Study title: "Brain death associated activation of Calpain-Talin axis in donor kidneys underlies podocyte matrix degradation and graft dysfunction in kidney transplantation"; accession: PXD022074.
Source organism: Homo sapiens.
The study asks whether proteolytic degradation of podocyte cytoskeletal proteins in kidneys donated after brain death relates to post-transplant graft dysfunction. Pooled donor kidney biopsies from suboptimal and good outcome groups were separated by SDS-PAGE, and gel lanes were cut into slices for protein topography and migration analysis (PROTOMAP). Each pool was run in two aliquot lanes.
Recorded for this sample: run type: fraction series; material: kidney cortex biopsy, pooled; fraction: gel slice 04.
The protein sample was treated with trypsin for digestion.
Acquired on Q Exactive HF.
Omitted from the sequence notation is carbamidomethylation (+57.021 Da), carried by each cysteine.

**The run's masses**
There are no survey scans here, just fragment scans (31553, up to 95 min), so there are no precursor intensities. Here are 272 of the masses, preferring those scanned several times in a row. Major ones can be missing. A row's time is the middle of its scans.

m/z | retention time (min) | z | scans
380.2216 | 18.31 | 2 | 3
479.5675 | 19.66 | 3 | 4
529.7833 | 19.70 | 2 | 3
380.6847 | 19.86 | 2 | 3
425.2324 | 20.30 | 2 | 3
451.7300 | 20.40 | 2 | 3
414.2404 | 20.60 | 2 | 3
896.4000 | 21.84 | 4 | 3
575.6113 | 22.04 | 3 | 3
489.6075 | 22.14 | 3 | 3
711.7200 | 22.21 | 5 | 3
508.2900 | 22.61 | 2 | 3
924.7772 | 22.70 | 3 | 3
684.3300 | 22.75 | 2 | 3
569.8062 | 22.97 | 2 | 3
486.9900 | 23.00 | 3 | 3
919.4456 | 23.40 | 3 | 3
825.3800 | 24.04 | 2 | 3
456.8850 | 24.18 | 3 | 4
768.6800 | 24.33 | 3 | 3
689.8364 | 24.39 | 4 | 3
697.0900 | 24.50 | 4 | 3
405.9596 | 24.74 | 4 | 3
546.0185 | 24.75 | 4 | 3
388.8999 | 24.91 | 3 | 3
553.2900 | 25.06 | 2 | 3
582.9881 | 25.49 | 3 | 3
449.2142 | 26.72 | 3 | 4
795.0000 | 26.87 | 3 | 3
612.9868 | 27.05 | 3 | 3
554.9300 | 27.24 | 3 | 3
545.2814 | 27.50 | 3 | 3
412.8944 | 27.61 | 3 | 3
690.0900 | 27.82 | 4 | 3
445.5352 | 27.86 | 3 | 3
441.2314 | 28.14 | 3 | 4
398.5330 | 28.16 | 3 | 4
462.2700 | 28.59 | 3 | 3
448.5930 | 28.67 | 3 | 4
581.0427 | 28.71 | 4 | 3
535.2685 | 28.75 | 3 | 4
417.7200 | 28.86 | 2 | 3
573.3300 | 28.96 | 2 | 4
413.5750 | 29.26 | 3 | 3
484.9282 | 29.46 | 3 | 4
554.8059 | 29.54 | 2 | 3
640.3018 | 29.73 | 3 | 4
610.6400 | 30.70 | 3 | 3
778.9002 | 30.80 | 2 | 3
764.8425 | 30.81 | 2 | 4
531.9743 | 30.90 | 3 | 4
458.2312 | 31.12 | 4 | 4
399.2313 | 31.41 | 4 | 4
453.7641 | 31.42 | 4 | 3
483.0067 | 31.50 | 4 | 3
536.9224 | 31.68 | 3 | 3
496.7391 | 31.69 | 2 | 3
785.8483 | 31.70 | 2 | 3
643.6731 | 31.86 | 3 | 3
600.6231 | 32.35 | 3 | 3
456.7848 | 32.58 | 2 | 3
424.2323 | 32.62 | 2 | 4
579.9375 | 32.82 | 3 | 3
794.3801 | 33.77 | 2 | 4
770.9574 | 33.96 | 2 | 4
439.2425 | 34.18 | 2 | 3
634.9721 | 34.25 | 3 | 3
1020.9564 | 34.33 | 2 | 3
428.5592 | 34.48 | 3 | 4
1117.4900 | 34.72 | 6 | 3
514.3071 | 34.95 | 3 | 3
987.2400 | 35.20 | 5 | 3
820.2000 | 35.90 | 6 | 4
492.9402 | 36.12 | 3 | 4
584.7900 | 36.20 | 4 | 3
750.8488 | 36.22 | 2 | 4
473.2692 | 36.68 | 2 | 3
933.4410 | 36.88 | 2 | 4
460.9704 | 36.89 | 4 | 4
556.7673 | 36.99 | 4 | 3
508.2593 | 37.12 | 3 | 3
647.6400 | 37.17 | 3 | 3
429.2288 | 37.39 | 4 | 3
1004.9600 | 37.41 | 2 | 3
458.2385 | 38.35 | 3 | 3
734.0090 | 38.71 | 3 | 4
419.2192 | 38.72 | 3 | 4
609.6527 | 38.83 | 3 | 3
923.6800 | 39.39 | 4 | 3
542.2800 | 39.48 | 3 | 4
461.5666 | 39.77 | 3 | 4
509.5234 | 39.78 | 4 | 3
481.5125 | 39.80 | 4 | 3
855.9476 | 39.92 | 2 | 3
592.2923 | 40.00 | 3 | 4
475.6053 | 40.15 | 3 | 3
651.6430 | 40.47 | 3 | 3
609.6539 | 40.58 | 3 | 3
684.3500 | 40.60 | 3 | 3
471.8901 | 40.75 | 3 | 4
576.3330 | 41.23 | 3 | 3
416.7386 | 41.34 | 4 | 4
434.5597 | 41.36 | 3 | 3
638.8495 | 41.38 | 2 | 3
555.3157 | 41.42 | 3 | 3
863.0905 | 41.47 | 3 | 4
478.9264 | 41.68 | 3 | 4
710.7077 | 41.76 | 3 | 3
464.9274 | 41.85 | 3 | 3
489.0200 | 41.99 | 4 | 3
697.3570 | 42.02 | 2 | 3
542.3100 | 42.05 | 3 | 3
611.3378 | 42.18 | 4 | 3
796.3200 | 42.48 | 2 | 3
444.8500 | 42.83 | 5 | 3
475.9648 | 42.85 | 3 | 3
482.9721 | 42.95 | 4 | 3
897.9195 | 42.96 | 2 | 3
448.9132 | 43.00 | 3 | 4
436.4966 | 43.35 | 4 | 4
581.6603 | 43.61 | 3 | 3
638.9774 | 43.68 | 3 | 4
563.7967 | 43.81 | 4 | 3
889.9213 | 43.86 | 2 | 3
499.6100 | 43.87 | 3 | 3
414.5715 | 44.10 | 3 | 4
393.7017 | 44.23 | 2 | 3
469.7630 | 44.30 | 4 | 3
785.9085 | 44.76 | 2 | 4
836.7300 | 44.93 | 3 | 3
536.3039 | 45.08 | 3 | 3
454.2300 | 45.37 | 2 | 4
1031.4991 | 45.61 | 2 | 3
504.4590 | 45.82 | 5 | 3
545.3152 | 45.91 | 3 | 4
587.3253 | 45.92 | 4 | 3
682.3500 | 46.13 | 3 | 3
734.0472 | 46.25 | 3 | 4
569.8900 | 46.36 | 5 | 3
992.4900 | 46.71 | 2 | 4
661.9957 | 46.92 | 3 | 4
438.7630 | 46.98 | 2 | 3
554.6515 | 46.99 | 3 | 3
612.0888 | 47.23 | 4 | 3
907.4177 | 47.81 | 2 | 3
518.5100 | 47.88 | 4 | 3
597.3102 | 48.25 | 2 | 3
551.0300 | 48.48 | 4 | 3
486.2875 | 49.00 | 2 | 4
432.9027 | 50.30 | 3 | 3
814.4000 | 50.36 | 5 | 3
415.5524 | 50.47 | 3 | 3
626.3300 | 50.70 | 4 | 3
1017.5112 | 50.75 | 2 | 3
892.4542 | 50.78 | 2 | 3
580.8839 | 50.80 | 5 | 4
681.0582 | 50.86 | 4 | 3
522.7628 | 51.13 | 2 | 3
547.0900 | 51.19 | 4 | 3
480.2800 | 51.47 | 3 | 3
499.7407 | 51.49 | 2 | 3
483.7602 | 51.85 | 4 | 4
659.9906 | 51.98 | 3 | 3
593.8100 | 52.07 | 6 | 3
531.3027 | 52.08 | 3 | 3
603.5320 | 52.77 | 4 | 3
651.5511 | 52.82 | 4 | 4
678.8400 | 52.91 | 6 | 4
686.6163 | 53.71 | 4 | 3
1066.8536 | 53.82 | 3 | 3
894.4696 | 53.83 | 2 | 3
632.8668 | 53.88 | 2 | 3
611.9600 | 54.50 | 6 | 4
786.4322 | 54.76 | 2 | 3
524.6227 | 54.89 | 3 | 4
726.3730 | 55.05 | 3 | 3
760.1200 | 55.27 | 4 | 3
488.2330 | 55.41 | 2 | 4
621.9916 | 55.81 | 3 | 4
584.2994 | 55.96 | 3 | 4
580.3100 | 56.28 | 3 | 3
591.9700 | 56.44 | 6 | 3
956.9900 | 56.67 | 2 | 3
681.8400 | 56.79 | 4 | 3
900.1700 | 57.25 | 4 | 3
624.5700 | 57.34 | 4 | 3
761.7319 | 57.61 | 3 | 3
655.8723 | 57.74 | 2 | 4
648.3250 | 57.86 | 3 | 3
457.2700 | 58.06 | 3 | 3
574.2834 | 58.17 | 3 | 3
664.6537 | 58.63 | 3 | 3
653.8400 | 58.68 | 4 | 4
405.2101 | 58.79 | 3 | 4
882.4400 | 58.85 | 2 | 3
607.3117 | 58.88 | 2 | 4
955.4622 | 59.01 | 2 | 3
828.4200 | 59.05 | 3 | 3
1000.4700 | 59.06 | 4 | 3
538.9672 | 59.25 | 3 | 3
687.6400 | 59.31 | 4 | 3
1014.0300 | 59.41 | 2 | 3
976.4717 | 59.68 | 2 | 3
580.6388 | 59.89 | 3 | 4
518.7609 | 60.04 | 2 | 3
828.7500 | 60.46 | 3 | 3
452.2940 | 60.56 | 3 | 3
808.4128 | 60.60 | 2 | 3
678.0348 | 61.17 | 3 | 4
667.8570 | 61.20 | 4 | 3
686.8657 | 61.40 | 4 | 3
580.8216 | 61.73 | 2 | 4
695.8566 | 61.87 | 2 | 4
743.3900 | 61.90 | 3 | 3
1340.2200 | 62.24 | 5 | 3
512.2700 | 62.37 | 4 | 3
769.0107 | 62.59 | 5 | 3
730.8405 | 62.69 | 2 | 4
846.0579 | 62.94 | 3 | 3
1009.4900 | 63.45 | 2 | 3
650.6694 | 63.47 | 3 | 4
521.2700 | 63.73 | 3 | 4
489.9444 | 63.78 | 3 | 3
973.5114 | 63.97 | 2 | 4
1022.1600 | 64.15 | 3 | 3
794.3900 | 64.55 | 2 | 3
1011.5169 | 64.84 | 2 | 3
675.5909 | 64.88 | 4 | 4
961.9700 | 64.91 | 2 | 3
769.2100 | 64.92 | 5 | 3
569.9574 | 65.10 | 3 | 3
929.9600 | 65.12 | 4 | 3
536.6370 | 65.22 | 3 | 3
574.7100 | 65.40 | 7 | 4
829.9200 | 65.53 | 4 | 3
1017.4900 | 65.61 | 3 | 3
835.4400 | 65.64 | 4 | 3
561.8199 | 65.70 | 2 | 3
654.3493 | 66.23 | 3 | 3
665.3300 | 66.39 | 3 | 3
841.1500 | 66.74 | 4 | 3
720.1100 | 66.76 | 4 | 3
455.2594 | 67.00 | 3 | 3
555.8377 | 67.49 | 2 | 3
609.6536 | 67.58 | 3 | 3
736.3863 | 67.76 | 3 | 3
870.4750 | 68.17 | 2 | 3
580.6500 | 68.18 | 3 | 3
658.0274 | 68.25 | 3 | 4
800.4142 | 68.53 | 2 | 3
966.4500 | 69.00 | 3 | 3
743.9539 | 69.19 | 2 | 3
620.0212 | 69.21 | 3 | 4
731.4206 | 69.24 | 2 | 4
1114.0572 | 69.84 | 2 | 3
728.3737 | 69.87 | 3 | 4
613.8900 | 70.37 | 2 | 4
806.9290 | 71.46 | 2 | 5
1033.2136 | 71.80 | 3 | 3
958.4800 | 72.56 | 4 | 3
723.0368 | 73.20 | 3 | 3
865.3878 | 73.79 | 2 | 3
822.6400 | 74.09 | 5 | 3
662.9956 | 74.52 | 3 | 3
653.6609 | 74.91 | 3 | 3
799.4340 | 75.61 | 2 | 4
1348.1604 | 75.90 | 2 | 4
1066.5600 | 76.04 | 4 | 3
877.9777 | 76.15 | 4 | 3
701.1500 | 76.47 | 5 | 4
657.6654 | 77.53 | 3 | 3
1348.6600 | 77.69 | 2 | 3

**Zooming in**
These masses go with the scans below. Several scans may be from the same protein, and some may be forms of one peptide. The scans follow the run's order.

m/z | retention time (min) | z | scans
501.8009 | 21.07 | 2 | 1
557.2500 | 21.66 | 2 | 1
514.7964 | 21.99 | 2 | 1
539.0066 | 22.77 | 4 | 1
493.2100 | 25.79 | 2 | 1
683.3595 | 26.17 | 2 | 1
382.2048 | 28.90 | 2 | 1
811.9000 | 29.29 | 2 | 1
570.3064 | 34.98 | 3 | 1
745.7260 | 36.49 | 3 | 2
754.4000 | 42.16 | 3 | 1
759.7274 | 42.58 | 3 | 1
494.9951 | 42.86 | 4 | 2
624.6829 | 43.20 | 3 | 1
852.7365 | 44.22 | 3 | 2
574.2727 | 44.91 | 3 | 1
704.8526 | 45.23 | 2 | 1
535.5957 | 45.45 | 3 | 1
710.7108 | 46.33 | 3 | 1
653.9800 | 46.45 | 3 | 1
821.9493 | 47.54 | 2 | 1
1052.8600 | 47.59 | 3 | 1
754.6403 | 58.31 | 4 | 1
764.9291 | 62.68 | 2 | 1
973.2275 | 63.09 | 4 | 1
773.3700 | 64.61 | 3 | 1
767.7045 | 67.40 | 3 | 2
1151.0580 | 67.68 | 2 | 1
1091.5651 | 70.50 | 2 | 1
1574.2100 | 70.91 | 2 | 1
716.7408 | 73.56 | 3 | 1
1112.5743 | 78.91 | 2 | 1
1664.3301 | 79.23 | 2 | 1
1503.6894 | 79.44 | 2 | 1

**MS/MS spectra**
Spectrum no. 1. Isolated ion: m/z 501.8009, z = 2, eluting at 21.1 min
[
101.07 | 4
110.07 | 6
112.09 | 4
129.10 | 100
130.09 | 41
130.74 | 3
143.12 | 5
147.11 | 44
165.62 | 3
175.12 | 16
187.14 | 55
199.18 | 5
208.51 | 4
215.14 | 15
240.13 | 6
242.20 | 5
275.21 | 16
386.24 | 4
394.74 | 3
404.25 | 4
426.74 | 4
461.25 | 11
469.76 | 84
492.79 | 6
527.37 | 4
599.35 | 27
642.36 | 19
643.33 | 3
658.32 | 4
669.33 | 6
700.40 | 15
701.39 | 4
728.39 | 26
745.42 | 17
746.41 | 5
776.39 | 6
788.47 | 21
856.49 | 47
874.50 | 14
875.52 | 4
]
Marked peaks: R-NH3 immonium at 112.09 | y1-H2O at 129.10 | y1-NH3 at 130.09 | y1 at 147.11 | a2 at 187.14 | b2 at 215.14 | y2 at 275.21 | y3-H2O at 386.24 | y6++ at 394.74 | y3 at 404.25 | p-H2O++ at 492.79 | b5 at 599.35 | a6 at 700.40 | b6 at 728.39 | y6 at 788.47 | b7 at 856.49
Best match: TLLRDEKK (prob. 0.95)

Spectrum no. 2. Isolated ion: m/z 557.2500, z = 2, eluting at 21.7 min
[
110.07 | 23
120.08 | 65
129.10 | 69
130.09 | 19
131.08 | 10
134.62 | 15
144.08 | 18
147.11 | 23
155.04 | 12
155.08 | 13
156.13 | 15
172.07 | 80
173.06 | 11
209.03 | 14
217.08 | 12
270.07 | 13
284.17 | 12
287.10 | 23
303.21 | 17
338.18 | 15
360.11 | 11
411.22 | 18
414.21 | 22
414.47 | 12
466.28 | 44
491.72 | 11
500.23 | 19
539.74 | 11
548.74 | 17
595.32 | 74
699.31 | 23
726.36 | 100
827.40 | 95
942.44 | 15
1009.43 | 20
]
Marked peaks: y1-H2O at 129.10 | y1-NH3 at 130.09 | a2 at 144.08 | y1 at 147.11 | b2-NH3 at 155.04 | b2 at 172.07 | GD internal at 173.06 | DT internal at 217.08 | b3-NH3 at 270.07 | b3 at 287.10 | y2 at 303.21 | y6++ at 414.21 | y3 at 466.28 | y8-NH3++ at 491.72 | y8++ at 500.23 | p-NH3++ at 548.74 | y4 at 595.32 | y5 at 726.36 | y6 at 827.40 | y7 at 942.44
Best match: NGDTMEYRK (prob. 0.90)

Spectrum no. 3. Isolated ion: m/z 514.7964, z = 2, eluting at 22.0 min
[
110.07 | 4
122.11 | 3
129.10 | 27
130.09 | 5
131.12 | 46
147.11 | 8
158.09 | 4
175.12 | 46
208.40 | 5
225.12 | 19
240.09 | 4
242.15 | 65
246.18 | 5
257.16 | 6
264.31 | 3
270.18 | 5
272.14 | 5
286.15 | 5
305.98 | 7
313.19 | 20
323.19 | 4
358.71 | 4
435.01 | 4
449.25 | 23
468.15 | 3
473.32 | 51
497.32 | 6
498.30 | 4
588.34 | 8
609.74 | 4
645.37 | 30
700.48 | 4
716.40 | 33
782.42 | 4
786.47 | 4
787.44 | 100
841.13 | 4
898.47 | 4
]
Marked peaks: y1-NH3 at 158.09 | y1 at 175.12 | b2-NH3 at 225.12 | b2 at 242.15 | b3 at 313.19 | y6++ at 323.19 | y7++ at 358.71 | y4 at 473.32 | y5 at 588.34 | y6 at 645.37 | y7 at 716.40 | y8 at 787.44 | y9-NH3 at 898.47
Best match: LQAAGN(deam)AVKR (prob. 0.99)

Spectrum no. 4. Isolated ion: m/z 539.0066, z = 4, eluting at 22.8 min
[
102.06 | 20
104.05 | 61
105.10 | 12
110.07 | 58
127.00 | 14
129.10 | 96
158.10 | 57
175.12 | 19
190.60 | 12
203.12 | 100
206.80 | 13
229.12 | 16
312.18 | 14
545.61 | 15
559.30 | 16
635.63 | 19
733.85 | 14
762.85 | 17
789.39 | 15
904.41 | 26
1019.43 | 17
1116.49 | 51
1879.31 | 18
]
Marked peaks: E immonium at 102.06 | M immonium at 104.05 | H immonium at 110.07 | y1 at 175.12 | a2 at 203.12 | VE internal at 229.12 | y4 at 559.30 | y13++ at 733.85 | y7 at 904.41 | y8 at 1019.43 | y9 at 1116.49
Best match: MVEAAKGAAAHPDSEEQQQR (prob. 0.90)

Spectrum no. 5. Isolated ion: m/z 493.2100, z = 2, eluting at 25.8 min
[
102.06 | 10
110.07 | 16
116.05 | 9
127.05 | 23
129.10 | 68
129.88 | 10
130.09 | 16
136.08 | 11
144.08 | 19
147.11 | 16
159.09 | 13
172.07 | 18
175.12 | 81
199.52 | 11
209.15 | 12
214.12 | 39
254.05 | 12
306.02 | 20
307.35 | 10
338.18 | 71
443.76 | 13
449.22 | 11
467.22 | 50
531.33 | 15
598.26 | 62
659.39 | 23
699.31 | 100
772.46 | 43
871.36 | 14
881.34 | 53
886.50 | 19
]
Compared with scan 2, the neutral mass is about 128.08 Da lighter. Recurring here: scan 2's b2. Moved by the same mass: scan 2's y5 to 598.26 (y4 here), y6 to 699.31 (y5 here).
Marked peaks: E immonium at 102.06 | Y immonium at 136.08 | a2 at 144.08 | b2 at 172.07 | y1 at 175.12 | y2 at 338.18 | y3 at 467.22 | y4 at 598.26 | y5 at 699.31 | y7 at 871.36
Best match: NGDTMEYR (prob. 0.90)

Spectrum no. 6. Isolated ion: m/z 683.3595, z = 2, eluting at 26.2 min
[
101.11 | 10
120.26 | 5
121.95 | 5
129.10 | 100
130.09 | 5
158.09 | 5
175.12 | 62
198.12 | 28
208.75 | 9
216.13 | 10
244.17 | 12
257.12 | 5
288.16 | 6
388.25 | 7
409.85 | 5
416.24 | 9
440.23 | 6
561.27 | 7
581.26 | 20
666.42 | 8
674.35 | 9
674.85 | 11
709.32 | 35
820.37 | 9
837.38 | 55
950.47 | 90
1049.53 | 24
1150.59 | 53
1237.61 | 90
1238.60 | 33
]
Marked peaks: a1 at 101.11 | y1-NH3 at 158.09 | y1 at 175.12 | b2-H2O at 198.12 | b2 at 216.13 | QQ internal at 257.12 | STV internal at 288.16 | a4 at 388.25 | b4 at 416.24 | y4 at 581.26 | p-H2O++ at 674.35 | p-NH3++ at 674.85 | y5 at 709.32 | y6-NH3 at 820.37 | y6 at 837.38 | y7 at 950.47 | y8 at 1049.53 | y9 at 1150.59 | y10 at 1237.61
Best match: KSTVLQQQYN(deam)R (prob. 0.95)

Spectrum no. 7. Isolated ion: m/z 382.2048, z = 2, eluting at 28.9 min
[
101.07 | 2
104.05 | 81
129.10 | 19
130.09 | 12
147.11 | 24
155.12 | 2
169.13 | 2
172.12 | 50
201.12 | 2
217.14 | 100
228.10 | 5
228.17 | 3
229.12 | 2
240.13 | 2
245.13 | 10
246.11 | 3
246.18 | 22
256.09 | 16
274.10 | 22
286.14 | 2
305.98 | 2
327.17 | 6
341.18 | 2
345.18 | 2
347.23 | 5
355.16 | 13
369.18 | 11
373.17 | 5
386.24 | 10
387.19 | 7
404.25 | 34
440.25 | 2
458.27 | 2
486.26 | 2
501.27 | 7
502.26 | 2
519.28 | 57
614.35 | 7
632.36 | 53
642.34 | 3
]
Marked peaks: M immonium at 104.05 | y1-H2O at 129.10 | y1-NH3 at 130.09 | y1 at 147.11 | TV internal at 201.12 | a2 at 217.14 | y2-H2O at 228.17 | LD internal at 229.12 | b2 at 245.13 | y2 at 246.18 | DGT-H2O internal at 256.09 | DGT internal at 274.10 | LDG internal at 286.14 | y3 at 347.23 | DGTV internal at 373.17 | y4-H2O at 386.24 | LDGT internal at 387.19 | y4 at 404.25 | y5-H2O at 501.27 | y5-NH3 at 502.26 | y5 at 519.28 | y6-H2O at 614.35 | y6 at 632.36
Best match: MLDGTVK (prob. 0.99)

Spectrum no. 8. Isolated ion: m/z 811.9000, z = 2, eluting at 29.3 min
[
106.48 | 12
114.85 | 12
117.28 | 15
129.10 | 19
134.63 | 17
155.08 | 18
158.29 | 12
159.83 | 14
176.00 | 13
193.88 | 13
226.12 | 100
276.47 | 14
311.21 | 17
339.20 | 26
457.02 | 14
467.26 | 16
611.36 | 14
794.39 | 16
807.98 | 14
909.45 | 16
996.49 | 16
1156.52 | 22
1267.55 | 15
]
Marked peaks: y1-H2O at 129.10 | b2 at 155.08 | b3 at 226.12 | a4 at 311.21 | b4 at 339.20 | b5 at 467.26 | y7-H2O at 794.39 | y8 at 909.45 | y9 at 996.49 | y10 at 1156.52 | y11-NH3 at 1267.55
Best match: (+26)-AGALQCSPSDAYTKK (prob. 0.40)

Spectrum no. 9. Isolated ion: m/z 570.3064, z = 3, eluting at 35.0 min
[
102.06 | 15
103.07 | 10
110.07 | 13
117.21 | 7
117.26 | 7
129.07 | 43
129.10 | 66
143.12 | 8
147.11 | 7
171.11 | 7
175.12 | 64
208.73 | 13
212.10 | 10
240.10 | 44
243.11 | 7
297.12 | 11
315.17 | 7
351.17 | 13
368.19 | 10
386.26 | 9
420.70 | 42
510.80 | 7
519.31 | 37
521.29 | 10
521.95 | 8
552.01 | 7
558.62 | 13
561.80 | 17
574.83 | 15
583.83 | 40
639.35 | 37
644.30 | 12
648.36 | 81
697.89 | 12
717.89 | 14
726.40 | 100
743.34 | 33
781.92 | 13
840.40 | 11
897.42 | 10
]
Marked peaks: a1 at 102.06 | H immonium at 110.07 | y1 at 175.12 | b2-H2O at 240.10 | b3-H2O at 297.12 | y6++ at 386.26 | y8-NH3++ at 510.80 | y8++ at 519.31 | y9-H2O++ at 574.83 | y9++ at 583.83 | y10-H2O++ at 639.35 | y10++ at 648.36 | y11++ at 697.89 | y12-NH3++ at 717.89 | y12++ at 726.40 | y13-NH3++ at 781.92
Best match: EQGVEEHETLLLRR (prob. 0.98)

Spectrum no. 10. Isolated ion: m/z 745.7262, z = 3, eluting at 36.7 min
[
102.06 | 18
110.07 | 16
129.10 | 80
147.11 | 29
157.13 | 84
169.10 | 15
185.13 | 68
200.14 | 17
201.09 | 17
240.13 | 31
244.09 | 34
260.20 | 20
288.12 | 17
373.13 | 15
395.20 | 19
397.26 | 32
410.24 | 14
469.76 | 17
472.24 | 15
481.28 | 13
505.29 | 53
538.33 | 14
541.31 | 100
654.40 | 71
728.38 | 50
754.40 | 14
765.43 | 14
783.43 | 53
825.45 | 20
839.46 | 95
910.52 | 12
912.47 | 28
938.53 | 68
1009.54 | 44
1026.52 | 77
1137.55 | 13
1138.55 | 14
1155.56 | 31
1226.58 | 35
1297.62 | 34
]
Marked peaks: E immonium at 102.06 | H immonium at 110.07 | y1-H2O at 129.10 | y1 at 147.11 | a2 at 157.13 | PA internal at 169.10 | b2 at 185.13 | AK internal at 200.14 | EA internal at 201.09 | PAA internal at 240.13 | EN internal at 244.09 | y2 at 260.20 | ASE internal at 288.12 | ENE internal at 373.13 | IGSH internal at 395.20 | y3 at 397.26 | PAAVA internal at 410.24 | b10++ at 469.76 | b5 at 472.24 | PAAVAA internal at 481.28 | b11++ at 505.29 | y5 at 541.31 | y6 at 654.40 | y7-H2O at 765.43 | y7 at 783.43 | b9 at 839.46 | y8 at 912.47 | b10 at 938.53 | y9 at 1026.52 | y10-H2O at 1137.55 | y10-NH3 at 1138.55 | y10 at 1155.56 | y12 at 1297.62
Best match: LASEAKPAAVAAENEEIGSHIK (prob. 0.99)

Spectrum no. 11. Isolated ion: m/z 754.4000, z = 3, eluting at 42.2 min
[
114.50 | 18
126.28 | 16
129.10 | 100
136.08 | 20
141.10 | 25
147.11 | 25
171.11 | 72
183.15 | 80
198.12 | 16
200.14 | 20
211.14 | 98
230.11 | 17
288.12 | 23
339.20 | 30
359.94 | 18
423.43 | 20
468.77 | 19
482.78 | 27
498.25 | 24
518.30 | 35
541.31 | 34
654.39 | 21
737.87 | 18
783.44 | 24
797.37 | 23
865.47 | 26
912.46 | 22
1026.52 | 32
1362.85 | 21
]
Marked peaks: y1-H2O at 129.10 | y1 at 147.11 | AV internal at 171.11 | a2 at 183.15 | AK internal at 200.14 | b2 at 211.14 | ASE internal at 288.12 | PAAV internal at 339.20 | b10++ at 482.78 | b5 at 498.25 | b11++ at 518.30 | y5 at 541.31 | y6 at 654.39 | y7 at 783.44 | b9 at 865.47 | y9 at 1026.52
Best match: (+26)-LASEAKPAAVAAENEEIGSHIK (prob. 0.35)

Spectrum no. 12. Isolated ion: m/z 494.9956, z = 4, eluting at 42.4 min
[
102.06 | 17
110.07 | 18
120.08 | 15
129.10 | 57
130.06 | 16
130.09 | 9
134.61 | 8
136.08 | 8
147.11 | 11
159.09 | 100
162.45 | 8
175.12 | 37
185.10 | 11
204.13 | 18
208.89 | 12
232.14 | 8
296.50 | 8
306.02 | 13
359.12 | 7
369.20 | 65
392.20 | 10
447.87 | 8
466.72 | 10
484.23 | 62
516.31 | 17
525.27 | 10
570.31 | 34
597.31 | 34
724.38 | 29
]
Marked peaks: E immonium at 102.06 | H immonium at 110.07 | b2-H2O++ at 120.08 | W immonium at 159.09 | y1 at 175.12 | y3++ at 185.10 | y2 at 232.14 | y3 at 369.20 | y6++ at 392.20 | y4 at 484.23 | y5 at 597.31
Best match: QKLHTDDELNWLDHGR (prob. 0.90)

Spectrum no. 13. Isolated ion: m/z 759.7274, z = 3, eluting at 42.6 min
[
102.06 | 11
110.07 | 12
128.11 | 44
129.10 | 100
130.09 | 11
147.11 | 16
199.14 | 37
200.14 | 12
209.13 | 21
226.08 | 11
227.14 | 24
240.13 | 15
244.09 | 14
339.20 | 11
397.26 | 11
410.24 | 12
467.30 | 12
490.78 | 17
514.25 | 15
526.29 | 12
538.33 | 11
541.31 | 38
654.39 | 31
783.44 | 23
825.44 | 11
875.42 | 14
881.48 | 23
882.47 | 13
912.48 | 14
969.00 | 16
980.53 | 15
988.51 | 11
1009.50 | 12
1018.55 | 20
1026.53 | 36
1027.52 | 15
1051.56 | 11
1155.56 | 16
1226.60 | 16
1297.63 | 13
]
Against scan 10, the neutral mass is about 42.00 Da heavier. The peaks in common include that scan's y3, y5, y6, y7, y8, y9, y10 and y12. Shifted by that mass, divided by the ion's charge: scan 10's b2 to 227.14, b5 to 514.25, b9 to 881.48, b10 to 980.53, b10++ to 490.78.
Marked peaks: E immonium at 102.06 | H immonium at 110.07 | a1 at 128.11 | y1-H2O at 129.10 | y1-NH3 at 130.09 | y1 at 147.11 | a2 at 199.14 | AK internal at 200.14 | b2-H2O at 209.13 | EN-H2O internal at 226.08 | b2 at 227.14 | PAA internal at 240.13 | EN internal at 244.09 | PAAV internal at 339.20 | y3 at 397.26 | PAAVA internal at 410.24 | b10++ at 490.78 | b5 at 514.25 | b11++ at 526.29 | y5 at 541.31 | y6 at 654.39 | y7 at 783.44 | b9 at 881.48 | y17++ at 882.47 | y8 at 912.48 | b10 at 980.53 | b20++ at 1009.50 | y9 at 1026.53 | y10 at 1155.56 | y11 at 1226.60 | y12 at 1297.63
Best match: (ac)-LASEAKPAAVAAENEEIGSHIK (prob. 0.80)

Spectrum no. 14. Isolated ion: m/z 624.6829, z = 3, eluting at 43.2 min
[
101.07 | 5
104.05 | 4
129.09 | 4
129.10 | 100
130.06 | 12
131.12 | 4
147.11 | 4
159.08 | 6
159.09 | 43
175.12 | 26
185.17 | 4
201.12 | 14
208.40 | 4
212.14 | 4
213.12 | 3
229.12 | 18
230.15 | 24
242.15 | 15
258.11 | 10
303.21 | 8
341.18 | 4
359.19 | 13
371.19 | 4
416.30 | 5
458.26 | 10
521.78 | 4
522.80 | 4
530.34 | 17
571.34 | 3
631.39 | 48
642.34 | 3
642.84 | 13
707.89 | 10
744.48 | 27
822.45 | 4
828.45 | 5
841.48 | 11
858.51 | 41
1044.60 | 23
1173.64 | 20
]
Marked peaks: Q immonium at 101.07 | W immonium at 159.09 | y1 at 175.12 | EV-CO internal at 201.12 | b2-H2O at 212.14 | b2-NH3 at 213.12 | EV internal at 229.12 | b2 at 230.15 | IQ internal at 242.15 | QE internal at 258.11 | y2 at 303.21 | b3-H2O at 341.18 | b3 at 359.19 | IQE internal at 371.19 | y3 at 416.30 | b4 at 458.26 | y8++ at 522.80 | y4 at 530.34 | b5 at 571.34 | y5 at 631.39 | y10-H2O++ at 642.34 | y10-NH3++ at 642.84 | y11++ at 707.89 | y6 at 744.48 | b7 at 828.45 | y7-NH3 at 841.48 | y7 at 858.51 | y8 at 1044.60 | y9 at 1173.64
Best match: TKEVIQEWNLTNIKR (prob. 0.99)

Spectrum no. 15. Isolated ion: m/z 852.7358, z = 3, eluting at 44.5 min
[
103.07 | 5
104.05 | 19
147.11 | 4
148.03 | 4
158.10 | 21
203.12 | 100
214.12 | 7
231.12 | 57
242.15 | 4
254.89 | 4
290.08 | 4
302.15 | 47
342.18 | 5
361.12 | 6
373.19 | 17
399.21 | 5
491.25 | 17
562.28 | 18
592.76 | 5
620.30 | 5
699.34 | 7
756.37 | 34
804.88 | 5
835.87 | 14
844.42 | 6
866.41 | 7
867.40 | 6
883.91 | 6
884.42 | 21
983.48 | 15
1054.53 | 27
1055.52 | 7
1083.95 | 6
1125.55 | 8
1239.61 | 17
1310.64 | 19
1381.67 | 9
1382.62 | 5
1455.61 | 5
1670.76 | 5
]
Marked peaks: M immonium at 104.05 | y1 at 147.11 | a2 at 203.12 | AAA internal at 214.12 | b2 at 231.12 | VAA internal at 242.15 | CE internal at 290.08 | b3 at 302.15 | CEA internal at 361.12 | b4 at 373.19 | y4 at 491.25 | y5 at 562.28 | y12++ at 620.30 | y6 at 699.34 | y7 at 756.37 | y16++ at 835.87 | y8-H2O at 866.41 | y8-NH3 at 867.40 | y17-NH3++ at 883.91 | y8 at 884.42 | y9 at 983.48 | y10 at 1054.53 | y11 at 1125.55 | y12 at 1239.61 | y13 at 1310.64 | y14 at 1381.67 | y16 at 1670.76
Best match: MVAAATNNLCEAANAAVQGHASQEK (prob. 0.99)

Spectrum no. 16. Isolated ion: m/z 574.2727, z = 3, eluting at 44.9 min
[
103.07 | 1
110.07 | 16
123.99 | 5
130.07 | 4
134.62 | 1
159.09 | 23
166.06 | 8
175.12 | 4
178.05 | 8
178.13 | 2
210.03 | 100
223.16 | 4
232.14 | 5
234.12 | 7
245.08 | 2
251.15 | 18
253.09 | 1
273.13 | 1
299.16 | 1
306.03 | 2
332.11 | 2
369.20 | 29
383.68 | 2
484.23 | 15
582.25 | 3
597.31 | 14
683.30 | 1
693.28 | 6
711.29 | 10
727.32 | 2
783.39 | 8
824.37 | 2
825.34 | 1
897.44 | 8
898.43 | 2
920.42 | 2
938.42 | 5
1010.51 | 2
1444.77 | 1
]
Relative to scan 12, this peptide measures about 256.16 Da lighter. Recurring here: that scan's y1, y2, y3, y4 and y5.
Marked peaks: H immonium at 110.07 | W immonium at 159.09 | y1 at 175.12 | a2 at 223.16 | y2 at 232.14 | DE internal at 245.08 | b2 at 251.15 | DH internal at 253.09 | y5++ at 299.16 | TDD internal at 332.11 | y3 at 369.20 | y6-NH3++ at 383.68 | y4 at 484.23 | b5 at 582.25 | y5 at 597.31 | a6 at 683.30 | b6-H2O at 693.28 | b6 at 711.29 | y12-NH3++ at 727.32 | y6 at 783.39 | b7 at 824.37 | y7 at 897.44 | b8-H2O at 920.42 | b8 at 938.42 | y8 at 1010.51
Best match: LHTDDELNWLDHGR (prob. 0.99)

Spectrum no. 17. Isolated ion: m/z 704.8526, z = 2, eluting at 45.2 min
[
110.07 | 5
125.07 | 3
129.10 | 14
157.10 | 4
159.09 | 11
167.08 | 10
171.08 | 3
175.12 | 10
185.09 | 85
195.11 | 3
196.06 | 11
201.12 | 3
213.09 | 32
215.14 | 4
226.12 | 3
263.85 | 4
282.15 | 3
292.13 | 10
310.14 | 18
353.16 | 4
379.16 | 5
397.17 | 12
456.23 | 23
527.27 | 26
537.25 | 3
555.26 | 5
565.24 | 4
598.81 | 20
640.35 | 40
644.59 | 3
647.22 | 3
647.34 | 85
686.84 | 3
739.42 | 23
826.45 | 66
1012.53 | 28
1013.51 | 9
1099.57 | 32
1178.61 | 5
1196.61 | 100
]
Marked peaks: H immonium at 110.07 | W immonium at 159.09 | y1 at 175.12 | a2 at 185.09 | PP internal at 195.11 | b2 at 213.09 | a3 at 282.15 | b3-H2O at 292.13 | b3 at 310.14 | b4-H2O at 379.16 | b4 at 397.17 | y4 at 456.23 | y5 at 527.27 | PPSWS internal at 555.26 | b5-H2O at 565.24 | y11++ at 598.81 | y6 at 640.35 | y12++ at 647.34 | y7 at 739.42 | y8 at 826.45 | y9 at 1012.53 | y10 at 1099.57 | y11-H2O at 1178.61 | y11 at 1196.61
Best match: DPPSWSVLAGHSR (prob. 0.99)

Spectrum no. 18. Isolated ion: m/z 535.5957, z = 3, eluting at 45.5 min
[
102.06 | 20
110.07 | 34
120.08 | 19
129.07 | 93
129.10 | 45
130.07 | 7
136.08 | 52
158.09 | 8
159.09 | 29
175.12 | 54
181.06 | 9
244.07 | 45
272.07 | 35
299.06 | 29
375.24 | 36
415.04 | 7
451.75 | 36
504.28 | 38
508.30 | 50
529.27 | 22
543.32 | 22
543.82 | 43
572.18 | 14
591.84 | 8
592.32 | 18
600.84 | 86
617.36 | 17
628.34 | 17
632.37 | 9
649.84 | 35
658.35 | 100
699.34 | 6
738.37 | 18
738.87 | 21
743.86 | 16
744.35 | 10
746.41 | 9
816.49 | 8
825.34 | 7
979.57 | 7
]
Marked peaks: a1 at 102.06 | y1-NH3 at 158.09 | y1 at 175.12 | b2-H2O at 272.07 | y3 at 375.24 | y7++ at 451.75 | y4 at 504.28 | y8++ at 508.30 | y9++ at 543.82 | b5-H2O at 572.18 | y10-H2O++ at 591.84 | y10-NH3++ at 592.32 | y10++ at 600.84 | y5 at 617.36 | y11-NH3++ at 649.84 | y11++ at 658.35 | y12++ at 738.37 | y12++ 13C at 738.87 | y6 at 746.41
Best match: ECDNALRELETVR (prob. 0.99)

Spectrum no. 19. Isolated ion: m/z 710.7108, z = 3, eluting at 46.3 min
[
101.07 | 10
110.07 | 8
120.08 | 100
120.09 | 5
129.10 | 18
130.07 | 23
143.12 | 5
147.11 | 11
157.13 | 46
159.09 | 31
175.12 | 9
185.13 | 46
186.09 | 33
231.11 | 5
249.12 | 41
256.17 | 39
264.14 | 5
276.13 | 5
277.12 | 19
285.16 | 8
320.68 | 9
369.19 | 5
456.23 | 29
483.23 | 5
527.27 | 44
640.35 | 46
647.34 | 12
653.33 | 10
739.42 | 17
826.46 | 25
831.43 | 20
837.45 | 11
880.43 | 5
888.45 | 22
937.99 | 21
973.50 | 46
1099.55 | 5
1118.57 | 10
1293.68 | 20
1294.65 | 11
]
Against scan 17, the neutral mass is about 721.42 Da heavier. The peaks in common include that scan's y1, y4, y5, y6, y7, y8, y10 and y12++.
Marked peaks: H immonium at 110.07 | a2 at 157.13 | W immonium at 159.09 | y1 at 175.12 | b2 at 185.13 | b3 at 256.17 | y5++ at 264.14 | AVN internal at 285.16 | y6++ at 320.68 | PRD internal at 369.19 | y4 at 456.23 | NPRD internal at 483.23 | y5 at 527.27 | y6 at 640.35 | y12++ at 647.34 | y7 at 739.42 | y8 at 826.46 | y15++ at 831.43 | y16++ at 888.45 | y17++ at 937.99 | y18++ at 973.50 | y10 at 1099.55 | y12 at 1293.68
Best match: ALAVNPRDPPSWSVLAGHSR (prob. 0.99)

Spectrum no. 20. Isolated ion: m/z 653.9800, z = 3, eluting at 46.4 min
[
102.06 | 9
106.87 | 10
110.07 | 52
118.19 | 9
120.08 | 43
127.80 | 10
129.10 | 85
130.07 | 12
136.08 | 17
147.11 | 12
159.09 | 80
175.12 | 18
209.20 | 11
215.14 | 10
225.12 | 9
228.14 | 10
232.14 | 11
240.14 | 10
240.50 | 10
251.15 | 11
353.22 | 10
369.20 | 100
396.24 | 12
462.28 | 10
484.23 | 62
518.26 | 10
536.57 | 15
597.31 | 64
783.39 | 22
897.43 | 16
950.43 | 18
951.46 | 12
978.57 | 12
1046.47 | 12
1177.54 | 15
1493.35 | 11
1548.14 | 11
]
Compared with scan 12, this peptide measures about 17.04 Da lighter. Shared peaks include scan 12's y1, y2, y3, y4 and y5.
Marked peaks: E immonium at 102.06 | H immonium at 110.07 | W immonium at 159.09 | y1 at 175.12 | LN internal at 228.14 | y2 at 232.14 | b2 at 240.14 | LH internal at 251.15 | b3 at 353.22 | y3 at 369.20 | y4 at 484.23 | y5 at 597.31 | y6 at 783.39 | y7 at 897.43 | b8 at 950.43 | b9-NH3 at 1046.47 | b10 at 1177.54
Best match: (pyro)-QKLHTDDELNWLDHGR (prob. 0.99)

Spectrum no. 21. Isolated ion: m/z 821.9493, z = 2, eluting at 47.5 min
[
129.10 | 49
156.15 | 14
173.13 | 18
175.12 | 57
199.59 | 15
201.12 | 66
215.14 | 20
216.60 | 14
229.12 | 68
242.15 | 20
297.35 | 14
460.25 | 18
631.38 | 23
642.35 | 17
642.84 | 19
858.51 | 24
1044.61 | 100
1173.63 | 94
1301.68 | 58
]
Compared with scan 14, this peptide measures about 229.14 Da lighter. The peaks in common include that scan's y1, y5, y7, y8 and y9. Moved by the same mass: scan 14's b4 to 229.12 (b2 here).
Marked peaks: y1 at 175.12 | a2 at 201.12 | LT internal at 215.14 | b2 at 229.12 | IQ internal at 242.15 | y5 at 631.38 | y10-H2O++ at 642.35 | y10-NH3++ at 642.84 | y7 at 858.51 | y8 at 1044.61 | y9 at 1173.63 | y10 at 1301.68
Best match: EVIQEWNLTNIKR (prob. 0.99)

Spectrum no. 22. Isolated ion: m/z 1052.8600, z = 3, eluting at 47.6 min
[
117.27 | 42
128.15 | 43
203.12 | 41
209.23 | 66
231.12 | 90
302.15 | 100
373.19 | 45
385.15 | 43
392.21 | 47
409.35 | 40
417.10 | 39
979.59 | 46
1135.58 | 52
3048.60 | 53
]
Marked peaks: a2 at 203.12 | b2 at 231.12 | b3 at 302.15 | b4 at 373.19 | y4 at 392.21 | y22++ at 1135.58
Best match: MVAAATNNLCEAANAAVQGHASQEKLISSAK at M+1 (prob. 0.50); MVAAATN(deam)NLCEAANAAVQGHASQEKLISSAK (prob. 0.05)

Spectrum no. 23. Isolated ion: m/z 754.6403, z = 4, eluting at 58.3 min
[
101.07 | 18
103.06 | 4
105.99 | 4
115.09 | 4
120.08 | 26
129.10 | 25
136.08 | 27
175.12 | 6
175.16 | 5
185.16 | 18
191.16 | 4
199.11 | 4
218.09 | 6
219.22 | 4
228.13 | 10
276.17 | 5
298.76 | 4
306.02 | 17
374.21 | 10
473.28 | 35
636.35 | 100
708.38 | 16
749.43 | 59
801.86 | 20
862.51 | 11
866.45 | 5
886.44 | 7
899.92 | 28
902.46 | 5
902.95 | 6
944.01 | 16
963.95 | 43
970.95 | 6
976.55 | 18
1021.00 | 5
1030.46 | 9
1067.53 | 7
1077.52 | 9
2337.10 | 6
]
Marked peaks: Q immonium at 101.07 | F immonium at 120.08 | Y immonium at 136.08 | y1 at 175.12 | VQ internal at 228.13 | b2 at 276.17 | y3 at 374.21 | y4 at 473.28 | y5 at 636.35 | y6 at 749.43 | b13++ at 801.86 | b15++ at 899.92 | y16++ at 944.01 | b16++ at 963.95 | y8 at 976.55 | b8 at 1030.46 | b18++ at 1077.52
Best match: KFFYSDQNVDSRDPVQLNLLYVQAR (prob. 0.99)

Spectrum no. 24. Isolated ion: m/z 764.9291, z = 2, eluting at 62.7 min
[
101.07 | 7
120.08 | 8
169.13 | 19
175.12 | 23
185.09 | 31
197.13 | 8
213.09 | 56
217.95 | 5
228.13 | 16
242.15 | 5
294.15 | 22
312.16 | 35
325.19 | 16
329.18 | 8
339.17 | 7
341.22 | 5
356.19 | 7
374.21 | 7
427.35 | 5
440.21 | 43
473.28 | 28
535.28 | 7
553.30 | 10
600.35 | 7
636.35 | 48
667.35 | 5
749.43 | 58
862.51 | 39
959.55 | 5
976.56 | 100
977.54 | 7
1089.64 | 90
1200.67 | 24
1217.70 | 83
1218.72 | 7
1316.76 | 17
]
Against scan 23, the neutral mass is about 1486.69 Da lighter. Shared peaks include scan 23's y1, y3, y4, y5, y6 and y8.
Marked peaks: Q immonium at 101.07 | PV-CO internal at 169.13 | y1 at 175.12 | a2 at 185.09 | PV internal at 197.13 | b2 at 213.09 | VQ internal at 228.13 | QL internal at 242.15 | b3-H2O at 294.15 | b3 at 312.16 | PVQ internal at 325.19 | VQL internal at 341.22 | QLN internal at 356.19 | y3 at 374.21 | b4 at 440.21 | y4 at 473.28 | b5-H2O at 535.28 | b5 at 553.30 | y5 at 636.35 | b6 at 667.35 | y6 at 749.43 | y7 at 862.51 | y8 at 976.56 | y9 at 1089.64 | y10-NH3 at 1200.67 | y10 at 1217.70 | y11 at 1316.76
Best match: DPVQLNLLYVQAR (prob. 0.99)

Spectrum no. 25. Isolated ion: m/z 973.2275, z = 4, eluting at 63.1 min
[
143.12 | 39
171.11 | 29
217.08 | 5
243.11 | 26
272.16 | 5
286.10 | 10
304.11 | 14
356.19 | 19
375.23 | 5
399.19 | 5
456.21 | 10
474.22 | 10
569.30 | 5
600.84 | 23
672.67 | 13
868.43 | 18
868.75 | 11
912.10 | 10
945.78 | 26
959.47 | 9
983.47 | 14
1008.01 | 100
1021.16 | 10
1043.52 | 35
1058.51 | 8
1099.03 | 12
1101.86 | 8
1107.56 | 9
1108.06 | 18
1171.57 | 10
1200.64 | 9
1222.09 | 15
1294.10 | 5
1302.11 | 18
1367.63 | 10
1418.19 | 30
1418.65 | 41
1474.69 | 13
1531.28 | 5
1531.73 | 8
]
Marked peaks: a2 at 143.12 | b2 at 171.11 | TD internal at 217.08 | NQ internal at 243.11 | b3 at 272.16 | TDS-H2O internal at 286.10 | TDS internal at 304.11 | INQ internal at 356.19 | y3 at 375.23 | b5-H2O at 456.21 | b5 at 474.22 | b6-H2O at 569.30 | y10++ at 600.84 | y22+++ at 868.43 | y23+++ at 912.10 | y24+++ at 945.78 | y16++ at 959.47 | y25+++ at 983.47 | y17++ at 1008.01 | y26+++ at 1021.16 | y18++ at 1043.52 | y19-NH3++ at 1099.03 | y28+++ at 1101.86 | y19++ at 1107.56 | y19++ 13C at 1108.06 | y20++ at 1171.57 | y21++ at 1222.09 | y22++ at 1302.11 | y23++ at 1367.63 | y25++ at 1474.69 | y26++ at 1531.28 | b14-NH3 at 1531.73
Best match: AVTDSINQLITMCTQQAPGQKECDNALRELETVR (prob. 0.99)

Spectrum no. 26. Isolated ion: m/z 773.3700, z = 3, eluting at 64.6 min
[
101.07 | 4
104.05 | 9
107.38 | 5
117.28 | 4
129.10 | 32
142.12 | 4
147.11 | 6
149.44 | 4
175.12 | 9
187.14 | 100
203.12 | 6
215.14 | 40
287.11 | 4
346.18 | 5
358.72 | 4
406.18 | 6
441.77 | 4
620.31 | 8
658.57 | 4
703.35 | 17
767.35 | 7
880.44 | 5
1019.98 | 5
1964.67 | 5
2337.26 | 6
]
Marked peaks: M immonium at 104.05 | y1 at 175.12 | a2 at 187.14 | b2 at 215.14 | b3 at 346.18 | y3 at 406.18 | y5 at 620.31 | y6-CH4SO at 703.35 | y6 at 767.35 | y7 at 880.44
Best match: TIMVDDSKTVTDMLM(ox)TICAR at M+1 (prob. 0.90)

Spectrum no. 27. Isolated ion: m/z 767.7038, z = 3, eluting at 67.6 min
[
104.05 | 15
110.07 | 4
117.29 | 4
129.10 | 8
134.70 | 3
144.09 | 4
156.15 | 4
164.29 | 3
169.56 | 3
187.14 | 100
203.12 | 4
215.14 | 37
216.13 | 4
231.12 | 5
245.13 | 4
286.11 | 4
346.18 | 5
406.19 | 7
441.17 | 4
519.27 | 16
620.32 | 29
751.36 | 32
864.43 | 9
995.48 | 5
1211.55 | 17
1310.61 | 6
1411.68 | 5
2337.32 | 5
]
Marked peaks: M immonium at 104.05 | a2 at 187.14 | MV-CO internal at 203.12 | b2 at 215.14 | SK internal at 216.13 | MV internal at 231.12 | IM internal at 245.13 | b3 at 346.18 | y3 at 406.19 | y4 at 519.27 | y5 at 620.32 | y6 at 751.36 | y7 at 864.43 | y8 at 995.48 | y10 at 1211.55 | y11 at 1310.61 | y12 at 1411.68
Best match: TIMVDDSKTVTDMLMTICAR (prob. 0.99)

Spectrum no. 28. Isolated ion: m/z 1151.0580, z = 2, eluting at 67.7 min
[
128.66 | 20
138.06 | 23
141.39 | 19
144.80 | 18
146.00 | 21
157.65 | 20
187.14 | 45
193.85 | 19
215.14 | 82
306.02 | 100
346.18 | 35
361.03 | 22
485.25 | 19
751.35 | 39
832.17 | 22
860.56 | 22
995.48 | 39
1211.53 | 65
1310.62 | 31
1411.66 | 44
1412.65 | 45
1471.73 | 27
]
The same neutral mass as scan 27, in a different charge state and at about the same time. Shared peaks include that scan's b2, b3, y6, y8, y11 and y12.
Marked peaks: a2 at 187.14 | b2 at 215.14 | b3 at 346.18 | y6 at 751.35 | y8 at 995.48 | y11 at 1310.62 | y12 at 1411.66
Best match: TIMVDDSKTVTDMLMTICAR (prob. 0.90)

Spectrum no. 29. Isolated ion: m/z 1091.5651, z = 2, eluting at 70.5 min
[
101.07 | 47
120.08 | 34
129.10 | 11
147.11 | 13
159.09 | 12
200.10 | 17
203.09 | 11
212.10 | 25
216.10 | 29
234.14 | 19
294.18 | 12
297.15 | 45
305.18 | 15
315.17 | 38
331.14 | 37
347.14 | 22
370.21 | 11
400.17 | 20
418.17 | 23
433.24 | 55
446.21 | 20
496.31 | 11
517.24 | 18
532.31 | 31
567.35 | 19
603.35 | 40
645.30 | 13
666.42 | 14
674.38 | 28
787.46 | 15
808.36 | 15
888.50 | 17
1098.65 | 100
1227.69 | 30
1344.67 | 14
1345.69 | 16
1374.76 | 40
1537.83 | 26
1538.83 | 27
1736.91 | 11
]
Marked peaks: Q immonium at 101.07 | F immonium at 120.08 | y1-H2O at 129.10 | y1 at 147.11 | AQ internal at 200.10 | MA internal at 203.09 | SQ internal at 216.10 | y2 at 234.14 | b3-H2O at 297.15 | y3 at 305.18 | b3 at 315.17 | QMA internal at 331.14 | SQM internal at 347.14 | y5 at 433.24 | b4 at 446.21 | PLTLA internal at 496.31 | b5 at 517.24 | y6 at 532.31 | PLTLAA internal at 567.35 | y7 at 603.35 | b6 at 645.30 | y8 at 674.38 | y9 at 787.46 | b7 at 808.36 | y10 at 888.50 | y12 at 1098.65 | y13 at 1227.69 | y14 at 1374.76 | y15 at 1537.83 | y15 13C at 1538.83 | y17 at 1736.91
Best match: VSQMAQYFEPLTLAAVGAASK (prob. 0.99)

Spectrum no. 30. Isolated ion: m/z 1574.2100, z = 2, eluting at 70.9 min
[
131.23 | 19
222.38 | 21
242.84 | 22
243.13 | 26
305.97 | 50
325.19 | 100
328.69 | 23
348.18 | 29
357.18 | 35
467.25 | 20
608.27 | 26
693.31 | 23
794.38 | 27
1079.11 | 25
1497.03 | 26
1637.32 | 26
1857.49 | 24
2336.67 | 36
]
Marked peaks: b2 at 243.13 | PVQ internal at 325.19 | y3 at 348.18 | LEN internal at 357.18 | b4-H2O at 467.25 | y5 at 608.27 | y7 at 794.38
Best match: ELLENPVQPINDM(ox)SYFGCLDSVMENSK at M+2 (prob. 0.20); ELLEN(deam)PVQPINDM(ox)SYFGCLDSVMENSK at M+1 (prob. 0.15); ELLENPVQPIN(deam)DM(ox)SYFGCLDSVMENSK at M+1 (prob. 0.10); ELLENP(ox)VQPINDMSYFGCLDSVMENSK at M+2 (prob. 0.05)

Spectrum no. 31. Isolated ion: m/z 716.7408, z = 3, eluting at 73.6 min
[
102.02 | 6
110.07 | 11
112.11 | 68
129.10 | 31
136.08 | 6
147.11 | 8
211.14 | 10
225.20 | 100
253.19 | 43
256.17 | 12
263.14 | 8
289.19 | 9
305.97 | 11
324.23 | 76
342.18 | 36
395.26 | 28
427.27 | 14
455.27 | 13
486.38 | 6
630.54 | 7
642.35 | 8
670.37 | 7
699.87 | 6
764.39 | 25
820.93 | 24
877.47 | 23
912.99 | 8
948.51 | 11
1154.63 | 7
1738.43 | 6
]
Marked peaks: a1 at 112.11 | y1-H2O at 129.10 | y1 at 147.11 | PL internal at 211.14 | a2 at 225.20 | b2 at 253.19 | LAA internal at 256.17 | y3 at 289.19 | b3 at 324.23 | b4 at 395.26 | y13++ at 642.35 | y20+++ at 670.37 | y14++ at 699.87 | y15++ at 764.39 | y16++ at 820.93 | y17++ at 877.47 | y18++ at 912.99 | y19++ at 948.51
Best match: (+26)-LLAALLEDEGGSGRPLLQAAK (prob. 0.35)

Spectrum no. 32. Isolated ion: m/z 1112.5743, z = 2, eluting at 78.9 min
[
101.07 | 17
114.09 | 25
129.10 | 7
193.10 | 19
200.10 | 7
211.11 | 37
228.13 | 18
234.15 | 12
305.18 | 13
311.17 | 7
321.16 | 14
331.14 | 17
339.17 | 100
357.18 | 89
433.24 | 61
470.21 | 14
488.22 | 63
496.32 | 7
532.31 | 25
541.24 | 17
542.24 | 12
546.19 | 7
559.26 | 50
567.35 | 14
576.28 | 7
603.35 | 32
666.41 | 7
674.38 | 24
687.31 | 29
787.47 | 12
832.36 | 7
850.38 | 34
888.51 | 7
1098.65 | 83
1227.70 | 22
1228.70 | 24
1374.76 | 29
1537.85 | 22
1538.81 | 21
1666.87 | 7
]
Relative to scan 29, this peptide measures about 42.02 Da heavier. Recurring here: scan 29's y7, y8, y9, y10, y12, y13, y14 and y15. Moved by the same mass: scan 29's b3 to 357.18, b4 to 488.22, b5 to 559.26, b6 to 687.31, b7 to 850.38.
Marked peaks: Q immonium at 101.07 | a1 at 114.09 | y1-H2O at 129.10 | AQ internal at 200.10 | b2-H2O at 211.11 | AVG internal at 228.13 | y2 at 234.15 | y3 at 305.18 | QMA internal at 331.14 | b3-H2O at 339.17 | b3 at 357.18 | y5 at 433.24 | b4-H2O at 470.21 | b4 at 488.22 | PLTLA internal at 496.32 | y6 at 532.31 | b5-H2O at 541.24 | b5-NH3 at 542.24 | b5 at 559.26 | PLTLAA internal at 567.35 | y7 at 603.35 | y8 at 674.38 | b6 at 687.31 | y9 at 787.47 | b7-H2O at 832.36 | b7 at 850.38 | y10 at 888.51 | y12 at 1098.65 | y13 at 1227.70 | y13 13C at 1228.70 | y14 at 1374.76 | y15 at 1537.85
Best match: (ac)-VSQMAQYFEPLTLAAVGAASK (prob. 0.90)

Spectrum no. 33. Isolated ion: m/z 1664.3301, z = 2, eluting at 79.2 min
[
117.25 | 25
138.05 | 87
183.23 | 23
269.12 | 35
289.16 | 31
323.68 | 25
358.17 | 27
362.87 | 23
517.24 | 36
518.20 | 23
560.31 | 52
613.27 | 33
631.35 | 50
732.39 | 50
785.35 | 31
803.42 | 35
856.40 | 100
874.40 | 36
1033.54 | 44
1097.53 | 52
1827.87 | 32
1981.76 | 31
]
Marked peaks: b3-H2O at 269.12 | y2 at 289.16 | b4 at 358.17 | b5 at 518.20 | y5 at 560.31 | b6-H2O at 613.27 | y6 at 631.35 | y7 at 732.39 | b8-H2O at 785.35 | b9-H2O at 856.40 | b9 at 874.40 | y10-CH4SO at 1033.54 | y10 at 1097.53
Best match: GTQACITAASAVSGIIADLDTTIM(ox)FATAGTLNR (prob. 0.90)

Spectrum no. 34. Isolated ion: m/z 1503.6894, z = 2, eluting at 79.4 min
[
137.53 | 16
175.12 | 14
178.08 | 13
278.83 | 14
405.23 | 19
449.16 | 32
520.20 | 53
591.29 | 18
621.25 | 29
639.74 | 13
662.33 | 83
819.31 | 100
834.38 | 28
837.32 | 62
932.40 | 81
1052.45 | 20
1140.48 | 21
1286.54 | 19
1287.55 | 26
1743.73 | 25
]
Marked peaks: y1 at 175.12 | a1 at 178.08 | y3 at 405.23 | b3 at 449.16 | b4 at 520.20 | y5 at 591.29 | b5 at 621.25 | y6 at 662.33 | b7-H2O at 819.31 | y8 at 834.38 | b7 at 837.32 | b8-H2O at 932.40 | y10 at 1052.45 | y12 at 1286.54 | y16 at 1743.73
Best match: (ac)-YDQATDTILTVTENIFSSMGDAGEMVR (prob. 0.40)

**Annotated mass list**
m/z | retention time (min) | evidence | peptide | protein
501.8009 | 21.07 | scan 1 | TLLRDEKK | TLN1
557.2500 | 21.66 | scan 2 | NGDTMEYRK | TLN1
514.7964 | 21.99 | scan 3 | LQAAGN(deam)AVKR | TLN1 (or a close relative)
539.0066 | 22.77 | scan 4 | MVEAAKGAAAHPDSEEQQQR | TLN1
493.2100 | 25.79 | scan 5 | NGDTMEYR | TLN1
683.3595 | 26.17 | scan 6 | KSTVLQQQYN(deam)R | TLN1
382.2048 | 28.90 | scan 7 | MLDGTVK | TLN1
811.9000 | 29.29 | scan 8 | (+26)-AGALQCSPSDAYTKK (only a guess) | TLN1, if the peptide is right
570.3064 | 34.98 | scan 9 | EQGVEEHETLLLRR | TLN1
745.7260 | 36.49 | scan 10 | LASEAKPAAVAAENEEIGSHIK | TLN1
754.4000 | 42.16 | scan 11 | (+26)-LASEAKPAAVAAENEEIGSHIK (only a guess) | TLN1, if the peptide is right
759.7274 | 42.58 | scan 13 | (ac)-LASEAKPAAVAAENEEIGSHIK (uncertain) | TLN1, if the peptide is right
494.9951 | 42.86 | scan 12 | QKLHTDDELNWLDHGR | TLN1
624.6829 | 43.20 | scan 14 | TKEVIQEWNLTNIKR | TLN1
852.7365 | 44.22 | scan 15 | MVAAATNNLCEAANAAVQGHASQEK | TLN1
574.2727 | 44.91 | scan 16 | LHTDDELNWLDHGR | TLN1
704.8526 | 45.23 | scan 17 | DPPSWSVLAGHSR | TLN1
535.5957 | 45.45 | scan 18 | ECDNALRELETVR | TLN1
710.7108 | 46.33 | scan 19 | ALAVNPRDPPSWSVLAGHSR | TLN1
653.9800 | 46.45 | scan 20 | (pyro)-QKLHTDDELNWLDHGR | TLN1
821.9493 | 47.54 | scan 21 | EVIQEWNLTNIKR | TLN1
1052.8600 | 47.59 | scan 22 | MVAAATNNLCEAANAAVQGHASQEKLISSAK at M+1 (only a guess) | TLN1, if the peptide is right
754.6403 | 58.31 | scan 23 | KFFYSDQNVDSRDPVQLNLLYVQAR | TLN1 (or a close relative)
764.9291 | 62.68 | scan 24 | DPVQLNLLYVQAR | TLN1 (or a close relative)
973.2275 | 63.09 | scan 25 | AVTDSINQLITMCTQQAPGQKECDNALRELETVR | TLN1
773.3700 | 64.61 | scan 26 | TIMVDDSKTVTDMLM(ox)TICAR at M+1 | TLN1
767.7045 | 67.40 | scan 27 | TIMVDDSKTVTDMLMTICAR | TLN1
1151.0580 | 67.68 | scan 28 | TIMVDDSKTVTDMLMTICAR | TLN1
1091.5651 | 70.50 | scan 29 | VSQMAQYFEPLTLAAVGAASK | TLN1
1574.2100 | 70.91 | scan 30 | ELLENPVQPINDM(ox)SYFGCLDSVMENSK at M+2 (only a guess) | TLN1, if the peptide is right
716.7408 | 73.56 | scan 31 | (+26)-LLAALLEDEGGSGRPLLQAAK (only a guess) | TLN1, if the peptide is right
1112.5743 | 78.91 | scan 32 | (ac)-VSQMAQYFEPLTLAAVGAASK | TLN1
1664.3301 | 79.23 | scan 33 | GTQACITAASAVSGIIADLDTTIM(ox)FATAGTLNR | TLN1
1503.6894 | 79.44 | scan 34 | (ac)-YDQATDTILTVTENIFSSMGDAGEMVR (only a guess) | TLN1, if the peptide is right

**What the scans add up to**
- Scans 1, 2, 3, 4, 5, 6, 7, 9, 10, 12, 14, 15, 16, 17, 18, 19, 20, 21, 23, 24, 25, 26, 27, 28, 29, 32 and 33: 23 peptides of Talin-1 (TLN1, Q9Y490). These scans cover residues 75-83, 92-118, 150-157, 163-178, 182-220, 344-358, 428-438, 870-889, 1341-1374, 1619-1638, 1731-1751, 1896-1917, 1974-2006, 2399-2423 and 2456-2465 of its 2541 residues. 3 of the peptides could also come from a close relative. Scans 8, 11, 13, 22, 30, 31 and 34 may belong here too.